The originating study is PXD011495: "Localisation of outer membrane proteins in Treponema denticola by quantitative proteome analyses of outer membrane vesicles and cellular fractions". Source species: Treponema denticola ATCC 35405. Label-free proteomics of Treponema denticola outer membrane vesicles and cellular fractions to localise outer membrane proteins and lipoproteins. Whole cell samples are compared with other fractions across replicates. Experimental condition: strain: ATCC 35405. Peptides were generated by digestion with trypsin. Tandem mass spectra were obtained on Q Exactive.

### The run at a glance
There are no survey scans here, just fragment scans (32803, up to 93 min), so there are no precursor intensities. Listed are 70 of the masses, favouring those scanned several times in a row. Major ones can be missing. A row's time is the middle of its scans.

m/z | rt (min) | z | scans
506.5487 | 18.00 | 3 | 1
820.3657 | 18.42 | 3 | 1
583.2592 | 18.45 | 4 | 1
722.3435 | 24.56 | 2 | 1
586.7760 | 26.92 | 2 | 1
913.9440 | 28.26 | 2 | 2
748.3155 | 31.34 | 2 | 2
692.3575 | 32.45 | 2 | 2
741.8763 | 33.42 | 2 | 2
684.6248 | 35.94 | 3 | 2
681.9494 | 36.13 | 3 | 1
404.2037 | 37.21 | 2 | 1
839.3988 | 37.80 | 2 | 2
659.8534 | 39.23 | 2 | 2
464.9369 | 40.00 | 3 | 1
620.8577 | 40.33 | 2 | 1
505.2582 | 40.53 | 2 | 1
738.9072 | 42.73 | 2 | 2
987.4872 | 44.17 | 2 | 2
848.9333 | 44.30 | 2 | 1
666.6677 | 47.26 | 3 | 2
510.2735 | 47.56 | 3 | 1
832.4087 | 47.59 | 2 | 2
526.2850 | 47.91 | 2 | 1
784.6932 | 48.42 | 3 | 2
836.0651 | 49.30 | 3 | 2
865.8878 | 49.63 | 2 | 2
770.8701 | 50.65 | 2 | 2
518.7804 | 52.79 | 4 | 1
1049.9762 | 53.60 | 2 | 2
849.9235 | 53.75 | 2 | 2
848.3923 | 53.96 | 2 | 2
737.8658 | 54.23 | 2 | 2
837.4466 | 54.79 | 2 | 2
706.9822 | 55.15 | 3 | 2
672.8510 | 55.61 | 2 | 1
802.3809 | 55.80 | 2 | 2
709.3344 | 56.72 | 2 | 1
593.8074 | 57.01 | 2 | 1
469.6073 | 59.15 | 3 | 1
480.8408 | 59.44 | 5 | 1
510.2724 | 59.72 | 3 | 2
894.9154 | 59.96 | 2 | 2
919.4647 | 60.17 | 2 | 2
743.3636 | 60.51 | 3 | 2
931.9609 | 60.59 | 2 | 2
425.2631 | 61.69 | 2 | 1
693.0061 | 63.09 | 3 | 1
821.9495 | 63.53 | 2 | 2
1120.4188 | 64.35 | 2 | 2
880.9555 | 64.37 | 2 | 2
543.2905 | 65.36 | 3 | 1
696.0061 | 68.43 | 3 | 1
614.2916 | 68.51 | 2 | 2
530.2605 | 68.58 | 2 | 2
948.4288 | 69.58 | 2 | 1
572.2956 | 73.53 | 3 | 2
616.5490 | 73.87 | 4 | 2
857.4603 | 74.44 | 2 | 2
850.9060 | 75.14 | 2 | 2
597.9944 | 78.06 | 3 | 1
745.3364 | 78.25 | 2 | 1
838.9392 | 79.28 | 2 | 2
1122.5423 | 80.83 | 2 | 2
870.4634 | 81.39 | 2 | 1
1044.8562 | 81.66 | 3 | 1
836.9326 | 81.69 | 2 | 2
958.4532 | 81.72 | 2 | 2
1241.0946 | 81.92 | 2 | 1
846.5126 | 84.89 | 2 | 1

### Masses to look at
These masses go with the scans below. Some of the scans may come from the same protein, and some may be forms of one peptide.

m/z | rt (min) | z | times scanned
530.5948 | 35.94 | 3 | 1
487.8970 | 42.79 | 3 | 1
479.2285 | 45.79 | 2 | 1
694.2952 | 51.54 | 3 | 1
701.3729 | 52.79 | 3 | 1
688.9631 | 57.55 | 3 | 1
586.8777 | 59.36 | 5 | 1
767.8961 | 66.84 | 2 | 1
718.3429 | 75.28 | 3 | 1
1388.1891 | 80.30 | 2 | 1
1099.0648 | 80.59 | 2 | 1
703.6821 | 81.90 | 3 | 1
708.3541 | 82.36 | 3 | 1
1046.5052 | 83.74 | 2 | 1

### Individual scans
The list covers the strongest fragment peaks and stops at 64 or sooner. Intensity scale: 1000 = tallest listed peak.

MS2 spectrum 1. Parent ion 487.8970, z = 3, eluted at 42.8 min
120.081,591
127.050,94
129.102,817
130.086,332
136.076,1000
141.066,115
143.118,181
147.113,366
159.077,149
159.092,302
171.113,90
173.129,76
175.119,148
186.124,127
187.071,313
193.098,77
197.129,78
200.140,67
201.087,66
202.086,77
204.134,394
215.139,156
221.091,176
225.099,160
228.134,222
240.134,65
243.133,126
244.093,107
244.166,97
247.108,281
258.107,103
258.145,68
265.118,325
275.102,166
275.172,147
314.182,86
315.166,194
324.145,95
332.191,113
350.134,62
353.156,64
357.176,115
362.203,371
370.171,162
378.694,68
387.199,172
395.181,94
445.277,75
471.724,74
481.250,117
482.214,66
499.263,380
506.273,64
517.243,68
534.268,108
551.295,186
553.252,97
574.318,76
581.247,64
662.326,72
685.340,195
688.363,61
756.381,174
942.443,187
Match: GGLEYGEAWHSAGK, probability 0.99
From: prolyl oligopeptidase (TDE_1195, Q73NF8)
Fragment annotation: [(129.102, "y1-H2O"), (130.086, "y1-NH3"), (136.076, "Imm-Y"), (141.066, "int SA-H2O"), (143.118, "int GL-CO"), (147.113, "y1"), (159.077, "int SA"), (159.092, "Imm-W"), (171.113, "int GL"), (186.124, "y2-H2O"), (187.071, "int GE"), (193.098, "int YG-CO"), (200.140, "a3"), (201.087, "int EA"), (204.134, "y2"), (215.139, "int LE-CO"), (221.091, "int YG"), (225.099, "int HS"), (228.134, "b3"), (243.133, "int LE"), (258.107, "int GEA"), (258.145, "y3-NH3"), (275.172, "y3"), (324.145, "int WH"), (350.134, "int EYG"), (353.156, "int HSAG"), (357.176, "b4"), (362.203, "y4"), (378.694, "y7 2+"), (395.181, "int AWH"), (471.724, "y9 2+"), (481.250, "y5-H2O"), (482.214, "int AWHS"), (499.263, "y5"), (553.252, "y10 2+"), (685.340, "y6"), (756.381, "y7"), (942.443, "y9")]

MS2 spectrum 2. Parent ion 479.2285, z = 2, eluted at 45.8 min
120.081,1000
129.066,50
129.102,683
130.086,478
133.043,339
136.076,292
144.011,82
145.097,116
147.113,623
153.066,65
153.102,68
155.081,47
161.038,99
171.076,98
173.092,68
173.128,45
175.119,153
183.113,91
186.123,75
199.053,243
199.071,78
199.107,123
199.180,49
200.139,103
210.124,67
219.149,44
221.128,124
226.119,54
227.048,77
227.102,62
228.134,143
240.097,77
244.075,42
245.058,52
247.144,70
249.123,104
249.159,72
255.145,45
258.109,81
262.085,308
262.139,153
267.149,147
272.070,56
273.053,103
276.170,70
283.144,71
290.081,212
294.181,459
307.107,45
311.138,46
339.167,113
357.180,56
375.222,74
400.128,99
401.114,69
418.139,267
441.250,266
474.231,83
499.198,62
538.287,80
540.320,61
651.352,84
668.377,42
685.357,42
Match: C[Carbamidomethyl]EQVFFK, probability 0.99
From: prolyl oligopeptidase (TDE_1195, Q73NF8)
Fragment annotation: [(120.081, "Imm-F"), (129.102, "y1-H2O"), (130.086, "y1-NH3"), (133.043, "a1"), (147.113, "y1"), (200.139, "int QV-CO"), (219.149, "int VF-CO"), (228.134, "int QV"), (240.097, "int EQ-H2O"), (247.144, "int VF"), (258.109, "int EQ"), (262.085, "a2"), (272.070, "b2-H2O"), (276.170, "y2-H2O"), (290.081, "b2"), (294.181, "y2"), (339.167, "int EQV-H2O"), (357.180, "int EQV"), (400.128, "b3-H2O"), (401.114, "b3-NH3"), (418.139, "b3"), (441.250, "y3"), (499.198, "b4-H2O"), (540.320, "y4"), (651.352, "y5-NH3"), (668.377, "y5")]

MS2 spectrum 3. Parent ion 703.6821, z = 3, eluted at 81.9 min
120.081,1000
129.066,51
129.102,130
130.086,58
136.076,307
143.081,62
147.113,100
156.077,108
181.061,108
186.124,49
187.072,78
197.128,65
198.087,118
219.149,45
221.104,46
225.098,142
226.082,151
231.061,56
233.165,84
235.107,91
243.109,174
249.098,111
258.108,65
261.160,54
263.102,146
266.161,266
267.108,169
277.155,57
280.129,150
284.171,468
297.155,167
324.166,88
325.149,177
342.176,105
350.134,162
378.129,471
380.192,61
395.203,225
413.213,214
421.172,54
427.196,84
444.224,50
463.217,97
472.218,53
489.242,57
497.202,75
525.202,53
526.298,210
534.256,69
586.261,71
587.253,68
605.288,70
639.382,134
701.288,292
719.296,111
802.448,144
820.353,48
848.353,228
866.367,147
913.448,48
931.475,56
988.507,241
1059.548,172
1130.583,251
Match: QNVFDDFIAAGEYLIEHK, probability 0.99
From: prolyl oligopeptidase (TDE_1195, Q73NF8)
Fragment annotation: [(120.081, "Imm-F"), (129.066, "int AG"), (129.102, "y1-H2O"), (130.086, "y1-NH3"), (136.076, "Imm-Y"), (143.081, "int AA"), (147.113, "y1"), (187.072, "int GE"), (225.098, "b2-H2O"), (226.082, "b2-NH3"), (231.061, "int DD"), (233.165, "int FI-CO"), (235.107, "int FD-CO"), (243.109, "b2"), (249.098, "int EH-H2O"), (258.108, "int AGE"), (261.160, "int FI"), (263.102, "int FD"), (266.161, "y2-H2O"), (267.108, "int EH"), (277.155, "int YL"), (284.171, "y2"), (324.166, "b3-H2O"), (325.149, "b3-NH3"), (342.176, "b3"), (350.134, "int GEY"), (378.129, "int FDD"), (380.192, "int IEH"), (395.203, "y3-H2O"), (413.213, "y3"), (421.172, "int AGEY"), (463.217, "int GEYL"), (472.218, "b4-NH3"), (489.242, "b4"), (526.298, "y4"), (586.261, "b5-H2O"), (639.382, "y5"), (701.288, "b6-H2O"), (719.296, "b6"), (802.448, "y6"), (848.353, "b7-H2O"), (866.367, "b7"), (988.507, "y8"), (1059.548, "y9"), (1130.583, "y10")]

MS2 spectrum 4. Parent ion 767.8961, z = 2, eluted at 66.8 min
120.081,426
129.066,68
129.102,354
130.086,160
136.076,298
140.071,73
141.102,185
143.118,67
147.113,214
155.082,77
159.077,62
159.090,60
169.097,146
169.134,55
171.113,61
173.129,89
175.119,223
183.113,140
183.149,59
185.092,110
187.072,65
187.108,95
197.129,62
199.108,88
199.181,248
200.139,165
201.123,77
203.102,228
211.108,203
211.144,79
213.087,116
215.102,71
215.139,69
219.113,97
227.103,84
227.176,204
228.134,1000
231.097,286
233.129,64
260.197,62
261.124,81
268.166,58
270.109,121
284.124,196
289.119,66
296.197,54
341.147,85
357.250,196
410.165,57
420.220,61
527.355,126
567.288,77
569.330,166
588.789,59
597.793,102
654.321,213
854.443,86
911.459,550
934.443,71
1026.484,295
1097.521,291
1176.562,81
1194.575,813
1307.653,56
Match: INLPAN[Deamidated]GSISFSGTR, probability 0.99
From: prolyl oligopeptidase (TDE_1195, Q73NF8)
Fragment annotation: [(120.081, "Imm-F"), (141.102, "int PA-CO"), (159.077, "int GT"), (169.097, "int PA"), (173.129, "int SI-CO"), (175.119, "y1"), (183.113, "int SI-H2O"), (183.149, "int LP-CO"), (187.072, "int AN[Deamidated]"), (200.139, "a2"), (201.123, "int SI"), (211.108, "b2-NH3"), (211.144, "int LP"), (228.134, "b2"), (284.124, "int PAN[Deamidated]"), (341.147, "int PAN[Deamidated]G"), (420.220, "y4"), (567.288, "y5"), (588.789, "y12-H2O 2+"), (597.793, "y12 2+"), (654.321, "y6"), (854.443, "y8"), (911.459, "y9"), (1026.484, "y10"), (1097.521, "y11"), (1176.562, "y12-H2O"), (1194.575, "y12"), (1307.653, "y13")]

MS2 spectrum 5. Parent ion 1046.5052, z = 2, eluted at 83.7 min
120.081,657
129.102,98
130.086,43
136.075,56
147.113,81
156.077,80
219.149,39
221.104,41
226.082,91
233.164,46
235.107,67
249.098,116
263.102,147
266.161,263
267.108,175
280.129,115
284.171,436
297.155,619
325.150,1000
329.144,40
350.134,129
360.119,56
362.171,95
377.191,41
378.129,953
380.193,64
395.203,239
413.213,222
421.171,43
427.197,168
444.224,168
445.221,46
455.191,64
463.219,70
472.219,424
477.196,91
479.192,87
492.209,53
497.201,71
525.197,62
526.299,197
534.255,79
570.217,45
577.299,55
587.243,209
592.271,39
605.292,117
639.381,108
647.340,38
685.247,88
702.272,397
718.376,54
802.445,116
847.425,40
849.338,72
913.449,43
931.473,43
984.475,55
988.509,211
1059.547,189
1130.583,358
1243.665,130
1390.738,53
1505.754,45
Relative to scan 3, this peptide measures about 17.03 Da lighter. Recurring here: scan 3's y2, y3, y4, y5, y6, y8, y9 and y10. Shifted by that mass: scan 3's b2 to 226.082, b3 to 325.150, b4 to 472.219, b6 to 702.272, b7 to 849.338.
Match: [Gln->pyro-Glu]-QNVFDDFIAAGEYLIEHK, probability 0.99
From: prolyl oligopeptidase (TDE_1195, Q73NF8)
Fragment annotation: [(120.081, "Imm-F"), (129.102, "y1-H2O"), (130.086, "y1-NH3"), (136.075, "Imm-Y"), (147.113, "y1"), (226.082, "b2"), (235.107, "int FD-CO"), (249.098, "int EH-H2O"), (263.102, "int FD"), (266.161, "y2-H2O"), (267.108, "int EH"), (284.171, "y2"), (297.155, "a3"), (325.150, "b3"), (329.144, "int AAGE"), (350.134, "int GEY"), (362.171, "int VFD"), (378.129, "int FDD"), (380.193, "int IEH"), (395.203, "y3-H2O"), (413.213, "y3"), (421.171, "int AGEY"), (444.224, "a4"), (455.191, "b4-NH3"), (463.219, "int GEYL"), (472.219, "b4"), (477.196, "int VFDD"), (525.197, "int FDDF"), (526.299, "y4"), (570.217, "b5-NH3"), (587.243, "b5"), (639.381, "y5"), (685.247, "b6-NH3"), (702.272, "b6"), (802.445, "y6"), (849.338, "b7"), (988.509, "y8"), (1059.547, "y9"), (1130.583, "y10"), (1243.665, "y11"), (1390.738, "y12"), (1505.754, "y13")]

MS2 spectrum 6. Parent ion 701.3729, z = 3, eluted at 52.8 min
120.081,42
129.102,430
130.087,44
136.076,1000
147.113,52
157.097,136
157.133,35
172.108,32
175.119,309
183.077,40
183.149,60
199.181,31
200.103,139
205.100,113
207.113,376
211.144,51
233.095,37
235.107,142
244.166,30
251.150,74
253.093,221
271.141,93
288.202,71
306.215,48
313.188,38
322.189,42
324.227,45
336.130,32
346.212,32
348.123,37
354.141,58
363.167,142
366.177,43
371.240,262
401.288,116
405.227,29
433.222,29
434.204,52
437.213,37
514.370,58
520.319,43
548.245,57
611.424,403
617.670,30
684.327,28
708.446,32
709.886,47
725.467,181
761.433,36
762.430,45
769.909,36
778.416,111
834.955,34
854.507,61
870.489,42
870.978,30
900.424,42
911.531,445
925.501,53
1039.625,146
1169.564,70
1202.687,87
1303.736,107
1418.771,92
Match: YAQALHDTYKGENPILIR, probability 0.99
From: prolyl oligopeptidase (TDE_1195, Q73NF8)
Fragment annotation: [(136.076, "Imm-Y"), (172.108, "int AQ-CO"), (175.119, "y1"), (183.149, "int PI-CO"), (200.103, "int AQ"), (207.113, "a2"), (211.144, "int PI"), (235.107, "b2"), (251.150, "int LH"), (253.093, "int HD"), (271.141, "int AQA"), (288.202, "y2"), (306.215, "y5 2+"), (313.188, "int QAL"), (322.189, "int ALH"), (324.227, "int PIL"), (336.130, "int HDT-H2O"), (354.141, "int HDT"), (363.167, "b3"), (366.177, "int LHD"), (401.288, "y3"), (434.204, "b4"), (437.213, "int ALHD"), (514.370, "y4"), (520.319, "y9 2+"), (611.424, "y5"), (708.446, "y6-NH3"), (709.886, "y12 2+"), (725.467, "y6"), (769.909, "y13-NH3 2+"), (778.416, "y13 2+"), (834.955, "y14 2+"), (854.507, "y7"), (900.424, "b8"), (911.531, "y8"), (925.501, "y16-H2O 2+"), (1039.625, "y9"), (1202.687, "y10"), (1303.736, "y11"), (1418.771, "y12")]

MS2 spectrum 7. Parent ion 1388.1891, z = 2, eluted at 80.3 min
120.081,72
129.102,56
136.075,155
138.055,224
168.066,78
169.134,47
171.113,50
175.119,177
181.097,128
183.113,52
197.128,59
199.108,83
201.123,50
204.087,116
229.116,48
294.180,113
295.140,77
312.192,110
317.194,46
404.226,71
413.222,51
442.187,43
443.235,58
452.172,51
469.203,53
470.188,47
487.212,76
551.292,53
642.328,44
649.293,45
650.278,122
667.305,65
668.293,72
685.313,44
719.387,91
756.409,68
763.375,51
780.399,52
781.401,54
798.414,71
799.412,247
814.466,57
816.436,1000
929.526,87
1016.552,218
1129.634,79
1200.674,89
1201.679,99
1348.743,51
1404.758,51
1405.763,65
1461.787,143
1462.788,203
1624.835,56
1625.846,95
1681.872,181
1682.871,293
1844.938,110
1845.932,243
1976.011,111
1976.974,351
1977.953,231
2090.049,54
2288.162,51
Match: LDGSNPTIMYGYGGFAISLPPAFSAAR picked at isotope +2, probability 0.99
From: prolyl oligopeptidase (TDE_1195, Q73NF8)
Fragment annotation: [(120.081, "Imm-F"), (136.075, "Imm-Y"), (171.113, "int PT-CO"), (175.119, "y1"), (181.097, "int PT-H2O"), (199.108, "int PT"), (201.123, "a2"), (229.116, "b2"), (294.180, "int PTI-H2O"), (312.192, "int PTI"), (317.194, "y3"), (404.226, "y4"), (443.235, "int PTIM"), (469.203, "b5-H2O"), (470.188, "b5-NH3"), (487.212, "b5"), (551.292, "y5"), (667.305, "b7-H2O"), (668.293, "b7-NH3"), (685.313, "b7"), (719.387, "y7"), (780.399, "b8-H2O"), (781.401, "b8-H2O M+1"), (798.414, "b8"), (799.412, "y8-NH3"), (816.436, "y8"), (929.526, "y9"), (1016.552, "y10"), (1129.634, "y11"), (1200.674, "y12"), (1201.679, "y12 M+1"), (1404.758, "y14"), (1405.763, "y14 M+1"), (1461.787, "y15"), (1462.788, "y15 M+1"), (1624.835, "y16"), (1625.846, "y16 M+1"), (1681.872, "y17"), (1682.871, "y17 M+1"), (1844.938, "y18"), (1845.932, "y18 M+1"), (1976.011, "y19")]

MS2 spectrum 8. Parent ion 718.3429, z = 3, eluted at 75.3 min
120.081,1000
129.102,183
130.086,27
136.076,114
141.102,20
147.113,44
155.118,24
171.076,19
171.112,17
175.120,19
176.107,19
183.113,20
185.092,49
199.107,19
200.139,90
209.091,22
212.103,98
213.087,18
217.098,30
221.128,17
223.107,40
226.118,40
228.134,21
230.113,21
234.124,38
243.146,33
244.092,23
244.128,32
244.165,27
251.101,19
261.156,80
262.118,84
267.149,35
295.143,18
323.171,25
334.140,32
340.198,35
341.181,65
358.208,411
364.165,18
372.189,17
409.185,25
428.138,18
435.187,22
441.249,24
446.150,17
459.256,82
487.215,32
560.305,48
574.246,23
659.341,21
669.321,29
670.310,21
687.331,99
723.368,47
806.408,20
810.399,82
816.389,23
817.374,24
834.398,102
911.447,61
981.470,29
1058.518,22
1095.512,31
Match: KNEDSLFFNFTSYTTPNK, probability 0.99
From: prolyl oligopeptidase (TDE_1195, Q73NF8)
Fragment annotation: [(120.081, "Imm-F"), (129.102, "y1-H2O"), (130.086, "y1-NH3"), (136.076, "Imm-Y"), (147.113, "y1"), (171.112, "int TP-CO"), (199.107, "int TP"), (212.103, "int PN"), (221.128, "y4-H2O 2+"), (223.107, "int SY-CO"), (226.118, "b2-NH3"), (234.124, "int FN-CO"), (243.146, "b2"), (244.092, "int NE"), (244.128, "y2-NH3"), (251.101, "int SY"), (261.156, "y2"), (262.118, "int FN"), (267.149, "int FF-CO"), (295.143, "int FF"), (340.198, "y3-H2O"), (341.181, "y3-NH3"), (358.208, "y3"), (372.189, "b3"), (409.185, "int FFN"), (441.249, "y4-H2O"), (446.150, "int NEDS"), (459.256, "y4"), (487.215, "b4"), (560.305, "y5"), (574.246, "b5"), (669.321, "b6-H2O"), (670.310, "b6-NH3"), (687.331, "b6"), (723.368, "y6"), (806.408, "a7"), (810.399, "y7"), (816.389, "b7-H2O"), (817.374, "b7-NH3"), (834.398, "b7"), (911.447, "y8"), (981.470, "b8"), (1058.518, "y9"), (1095.512, "b9")]

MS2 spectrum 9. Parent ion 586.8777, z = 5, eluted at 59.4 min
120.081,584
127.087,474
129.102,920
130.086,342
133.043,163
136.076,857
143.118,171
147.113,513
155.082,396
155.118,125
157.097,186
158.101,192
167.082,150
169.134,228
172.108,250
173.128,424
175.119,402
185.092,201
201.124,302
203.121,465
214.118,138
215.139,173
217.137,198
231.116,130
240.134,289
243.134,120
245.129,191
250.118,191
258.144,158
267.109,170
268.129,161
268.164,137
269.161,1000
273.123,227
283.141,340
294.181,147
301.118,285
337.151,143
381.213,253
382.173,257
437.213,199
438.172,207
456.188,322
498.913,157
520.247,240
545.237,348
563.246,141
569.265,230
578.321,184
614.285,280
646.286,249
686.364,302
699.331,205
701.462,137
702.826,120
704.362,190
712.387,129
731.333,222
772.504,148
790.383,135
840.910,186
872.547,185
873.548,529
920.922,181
Match: EGVNYPSIMVC[Carbamidomethyl]TGDHDDRVVPAHSFK, probability 0.90
From: prolyl oligopeptidase (TDE_1195, Q73NF8)
Fragment annotation: [(120.081, "Imm-F"), (129.102, "y1-H2O"), (130.086, "y1-NH3"), (133.043, "Imm-C(cam)"), (136.076, "Imm-Y"), (147.113, "y1"), (258.144, "a3"), (268.129, "b3-H2O"), (268.164, "int VPA"), (294.181, "y2"), (381.213, "y3"), (382.173, "b4-H2O"), (545.237, "b5-H2O"), (563.246, "b5"), (578.321, "y10 2+"), (614.285, "y16 3+"), (686.364, "y6"), (704.362, "y12 2+"), (790.383, "y14 2+"), (840.910, "y15 2+"), (920.922, "y16 2+")]

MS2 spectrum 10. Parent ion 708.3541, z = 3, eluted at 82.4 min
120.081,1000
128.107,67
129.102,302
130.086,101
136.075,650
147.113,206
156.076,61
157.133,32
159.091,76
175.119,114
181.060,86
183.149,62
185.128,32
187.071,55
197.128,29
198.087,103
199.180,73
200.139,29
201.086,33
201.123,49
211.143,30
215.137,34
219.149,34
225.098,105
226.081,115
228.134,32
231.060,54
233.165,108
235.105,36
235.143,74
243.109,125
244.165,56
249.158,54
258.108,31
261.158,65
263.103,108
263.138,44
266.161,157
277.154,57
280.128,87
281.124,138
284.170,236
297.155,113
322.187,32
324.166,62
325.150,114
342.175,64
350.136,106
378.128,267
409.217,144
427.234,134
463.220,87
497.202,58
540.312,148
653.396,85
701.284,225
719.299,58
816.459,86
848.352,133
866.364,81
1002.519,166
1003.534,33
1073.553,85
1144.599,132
Against scan 3, this peptide measures about 14.02 Da heavier. The peaks in common include scan 3's b2, b3, b6, b7, y1 and y2. Shifted by that mass: that scan's y3 to 427.234, y4 to 540.312, y5 to 653.396, y6 to 816.459, y8 to 1002.519.
Match: QNVFDDFIAAGEYLIE[Methyl]HK, probability 0.90
From: prolyl oligopeptidase (TDE_1195, Q73NF8)
Fragment annotation: [(120.081, "Imm-F"), (129.102, "y1-H2O"), (130.086, "y1-NH3"), (136.075, "Imm-Y"), (147.113, "y1"), (157.133, "int IA-CO"), (185.128, "int IA"), (187.071, "int GE"), (225.098, "b2-H2O"), (226.081, "b2-NH3"), (231.060, "int DD"), (233.165, "int FI-CO"), (235.105, "int FD-CO"), (243.109, "b2"), (249.158, "int YL-CO"), (258.108, "int AGE"), (261.158, "int FI"), (263.103, "int FD"), (266.161, "y2-H2O"), (277.154, "int YL"), (281.124, "int E[Methyl]H"), (284.170, "y2"), (324.166, "b3-H2O"), (325.150, "b3-NH3"), (342.175, "b3"), (350.136, "int GEY"), (378.128, "int FDD"), (409.217, "y3-H2O"), (427.234, "y3"), (463.220, "int GEYL"), (540.312, "y4"), (653.396, "y5"), (701.284, "b6-H2O"), (719.299, "b6"), (816.459, "y6"), (848.352, "b7-H2O"), (866.364, "b7"), (1002.519, "y8"), (1073.553, "y9"), (1144.599, "y10")]

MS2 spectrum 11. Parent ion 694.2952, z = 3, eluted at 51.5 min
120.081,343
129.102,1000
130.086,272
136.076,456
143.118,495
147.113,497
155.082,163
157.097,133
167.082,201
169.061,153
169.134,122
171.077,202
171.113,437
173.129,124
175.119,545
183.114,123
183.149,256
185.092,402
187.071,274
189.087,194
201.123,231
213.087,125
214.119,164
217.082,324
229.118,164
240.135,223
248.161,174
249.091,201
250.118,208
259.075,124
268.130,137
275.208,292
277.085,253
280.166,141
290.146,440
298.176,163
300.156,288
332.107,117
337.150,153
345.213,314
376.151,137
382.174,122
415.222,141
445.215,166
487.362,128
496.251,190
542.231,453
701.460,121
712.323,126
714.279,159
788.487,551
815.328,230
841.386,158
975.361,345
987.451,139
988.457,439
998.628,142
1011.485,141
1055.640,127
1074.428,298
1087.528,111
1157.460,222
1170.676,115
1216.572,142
Match: EGVNYPSIM[Oxidation]VC[Carbamidomethyl]TGDHDDR, probability 0.90
From: prolyl oligopeptidase (TDE_1195, Q73NF8)
Fragment annotation: [(136.076, "Imm-Y"), (169.061, "b2-H2O"), (175.119, "y1"), (187.071, "b2"), (268.130, "b3-H2O"), (280.166, "int PSI-H2O"), (290.146, "y2"), (298.176, "int PSI"), (382.174, "b4-H2O"), (445.215, "int PSIM[Oxidation]"), (542.231, "y4"), (714.279, "y6"), (815.328, "y7"), (975.361, "y8"), (1074.428, "y9"), (1157.460, "y10-CH4SO")]

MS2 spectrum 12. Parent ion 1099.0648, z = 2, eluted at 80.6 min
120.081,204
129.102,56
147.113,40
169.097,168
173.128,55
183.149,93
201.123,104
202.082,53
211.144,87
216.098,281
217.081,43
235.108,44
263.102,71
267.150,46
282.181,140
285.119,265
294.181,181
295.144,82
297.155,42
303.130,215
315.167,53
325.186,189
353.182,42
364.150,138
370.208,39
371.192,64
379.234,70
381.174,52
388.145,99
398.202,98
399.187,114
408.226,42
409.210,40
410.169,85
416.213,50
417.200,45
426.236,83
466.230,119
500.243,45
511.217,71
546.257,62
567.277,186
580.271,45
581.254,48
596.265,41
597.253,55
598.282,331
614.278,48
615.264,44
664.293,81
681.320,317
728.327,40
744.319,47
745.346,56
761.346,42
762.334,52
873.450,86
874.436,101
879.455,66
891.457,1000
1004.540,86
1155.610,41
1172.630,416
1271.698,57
Match: TNSLTDFFVPAIPINTGDFK, probability 0.99
From: prolyl oligopeptidase (TDE_1195, Q73NF8)
Fragment annotation: [(120.081, "Imm-F"), (129.102, "y1-H2O"), (147.113, "y1"), (169.097, "int PA"), (173.128, "int SL-CO"), (183.149, "int IP-CO"), (201.123, "int SL"), (202.082, "int NS"), (211.144, "int IP"), (216.098, "b2"), (217.081, "int TD"), (235.108, "int DF-CO"), (263.102, "int DF"), (267.150, "int FF-CO"), (282.181, "int PAI"), (285.119, "b3-H2O"), (294.181, "y2"), (295.144, "int FF"), (297.155, "int NSL-H2O"), (303.130, "b3"), (315.167, "int NSL"), (325.186, "int PIN"), (364.150, "int TDF"), (379.234, "int PAIP"), (388.145, "int NTGD"), (398.202, "b4-H2O"), (399.187, "b4-NH3"), (409.210, "y3"), (410.169, "int DFF"), (416.213, "b4"), (417.200, "int SLTD"), (426.236, "int PINT"), (466.230, "y4"), (511.217, "int TDFF"), (567.277, "y5"), (598.282, "int PINTGD"), (614.278, "b6-H2O"), (615.264, "b6-NH3"), (664.293, "y6-NH3"), (681.320, "y6"), (761.346, "b7-H2O"), (762.334, "b7-NH3"), (873.450, "y8-H2O"), (874.436, "y8-NH3"), (891.457, "y8"), (1004.540, "y9"), (1155.610, "y11-NH3"), (1172.630, "y11"), (1271.698, "y12")]

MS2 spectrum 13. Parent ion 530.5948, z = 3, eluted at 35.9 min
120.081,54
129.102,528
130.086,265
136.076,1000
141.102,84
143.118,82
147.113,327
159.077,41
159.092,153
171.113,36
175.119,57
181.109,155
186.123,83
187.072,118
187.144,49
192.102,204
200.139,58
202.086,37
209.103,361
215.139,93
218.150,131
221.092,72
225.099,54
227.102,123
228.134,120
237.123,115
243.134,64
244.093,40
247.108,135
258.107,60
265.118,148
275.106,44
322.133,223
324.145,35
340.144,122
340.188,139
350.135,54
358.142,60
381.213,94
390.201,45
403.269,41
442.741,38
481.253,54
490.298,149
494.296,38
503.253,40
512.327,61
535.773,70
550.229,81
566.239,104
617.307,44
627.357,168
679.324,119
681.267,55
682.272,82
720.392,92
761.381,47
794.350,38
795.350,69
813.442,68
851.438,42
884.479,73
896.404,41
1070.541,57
Relative to scan 1, the neutral mass is about 128.09 Da heavier. Shared peaks include that scan's b3 and y1. Moved by the same mass: scan 1's y3 to 403.269 (y4 here), y4 to 490.298 (y5 here), y5 to 627.357 (y6 here), y6 to 813.442 (y7 here), y7 to 884.479 (y8 here).
Match: GGLEYGEAWHSAGKK, probability 0.99
From: prolyl oligopeptidase (TDE_1195, Q73NF8)
Fragment annotation: [(129.102, "y1-H2O"), (130.086, "y1-NH3"), (136.076, "Imm-Y"), (147.113, "y1"), (159.092, "Imm-W"), (200.139, "a3"), (228.134, "b3"), (258.107, "int GEA"), (350.135, "int EYG"), (403.269, "y4"), (442.741, "y8 2+"), (490.298, "y5"), (535.773, "y10 2+"), (617.307, "y11 2+"), (627.357, "y6"), (813.442, "y7"), (884.479, "y8"), (1070.541, "y10")]
Likely interfering peptide: YTLMC[Carbamidomethyl]NEK, 2+, precursor 529.74. Ions: b2 265.118, y3 390.201, y4 550.229, y5 681.267, y6 794.350

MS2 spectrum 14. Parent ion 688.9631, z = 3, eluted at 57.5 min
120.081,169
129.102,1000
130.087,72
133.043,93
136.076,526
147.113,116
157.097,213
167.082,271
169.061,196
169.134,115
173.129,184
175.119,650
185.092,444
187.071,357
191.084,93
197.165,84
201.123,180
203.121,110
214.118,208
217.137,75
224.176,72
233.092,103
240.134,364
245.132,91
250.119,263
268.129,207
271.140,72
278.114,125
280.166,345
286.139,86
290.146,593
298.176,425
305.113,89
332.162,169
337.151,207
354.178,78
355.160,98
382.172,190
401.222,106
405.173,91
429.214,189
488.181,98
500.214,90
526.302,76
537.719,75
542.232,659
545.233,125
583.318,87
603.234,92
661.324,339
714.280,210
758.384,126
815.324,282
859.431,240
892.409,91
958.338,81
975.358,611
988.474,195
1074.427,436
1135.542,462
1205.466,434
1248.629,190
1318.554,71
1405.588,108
Relative to scan 11, the neutral mass is about 16.00 Da lighter. The peaks in common include scan 11's b2, y1, y2, y4, y6, y7, y8 and y9.
Match: EGVNYPSIMVC[Carbamidomethyl]TGDHDDR, probability 0.99
From: prolyl oligopeptidase (TDE_1195, Q73NF8)
Fragment annotation: [(129.102, "int GV-CO"), (133.043, "Imm-C(cam)"), (136.076, "Imm-Y"), (157.097, "int GV"), (167.082, "int PS-H2O"), (169.061, "b2-H2O"), (173.129, "int SI-CO"), (175.119, "y1"), (185.092, "int PS"), (187.071, "b2"), (201.123, "int SI"), (214.118, "int VN"), (217.137, "int IM-CO"), (245.132, "int IM"), (250.119, "int NY-CO"), (268.129, "b3-H2O"), (271.140, "int GVN"), (278.114, "int NY"), (280.166, "int PSI-H2O"), (286.139, "b3"), (290.146, "y2"), (298.176, "int PSI"), (332.162, "int SIM"), (382.172, "b4-H2O"), (405.173, "y3"), (429.214, "int PSIM"), (488.181, "y8 2+"), (537.719, "y9 2+"), (542.232, "y4"), (545.233, "b5-H2O"), (603.234, "y10 2+"), (714.280, "y6"), (815.324, "y7"), (958.338, "y8-NH3"), (975.358, "y8"), (1074.427, "y9"), (1205.466, "y10"), (1318.554, "y11"), (1405.588, "y12")]
Likely interfering peptide: KLFETGLSYYR, 2+, precursor 688.87. Ions: y6 758.384, y7 859.431, y8 988.474, y9 1135.542, y10 1248.629

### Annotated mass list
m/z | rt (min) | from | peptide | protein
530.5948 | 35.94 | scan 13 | GGLEYGEAWHSAGKK | prolyl oligopeptidase (Q73NF8)
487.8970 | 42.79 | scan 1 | GGLEYGEAWHSAGK | prolyl oligopeptidase (Q73NF8)
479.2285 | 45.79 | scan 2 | C[Carbamidomethyl]EQVFFK | prolyl oligopeptidase (Q73NF8)
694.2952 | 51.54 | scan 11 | EGVNYPSIM[Oxidation]VC[Carbamidomethyl]TGDHDDR | prolyl oligopeptidase (Q73NF8)
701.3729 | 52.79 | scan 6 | YAQALHDTYKGENPILIR | prolyl oligopeptidase (Q73NF8)
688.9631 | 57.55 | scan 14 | EGVNYPSIMVC[Carbamidomethyl]TGDHDDR | prolyl oligopeptidase (Q73NF8)
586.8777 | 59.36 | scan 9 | EGVNYPSIMVC[Carbamidomethyl]TGDHDDRVVPAHSFK | prolyl oligopeptidase (Q73NF8)
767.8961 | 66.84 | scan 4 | INLPAN[Deamidated]GSISFSGTR | prolyl oligopeptidase (Q73NF8)
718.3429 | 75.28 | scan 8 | KNEDSLFFNFTSYTTPNK | prolyl oligopeptidase (Q73NF8)
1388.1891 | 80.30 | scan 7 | LDGSNPTIMYGYGGFAISLPPAFSAAR picked at isotope +2 | prolyl oligopeptidase (Q73NF8)
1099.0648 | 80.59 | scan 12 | TNSLTDFFVPAIPINTGDFK | prolyl oligopeptidase (Q73NF8)
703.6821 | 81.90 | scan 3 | QNVFDDFIAAGEYLIEHK | prolyl oligopeptidase (Q73NF8)
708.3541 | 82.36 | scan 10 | QNVFDDFIAAGEYLIE[Methyl]HK | prolyl oligopeptidase (Q73NF8)
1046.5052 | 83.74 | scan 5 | [Gln->pyro-Glu]-QNVFDDFIAAGEYLIEHK | prolyl oligopeptidase (Q73NF8)

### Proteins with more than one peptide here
- Scans 1, 2, 3, 4, 5, 6, 7, 8, 9, 10, 11, 12, 13 and 14: 11 peptides of prolyl oligopeptidase (TDE_1195, Q73NF8). These scans cover residues 362-394, 402-428, 447-473, 490-504, 508-525 and 607-650 of its 685 residues.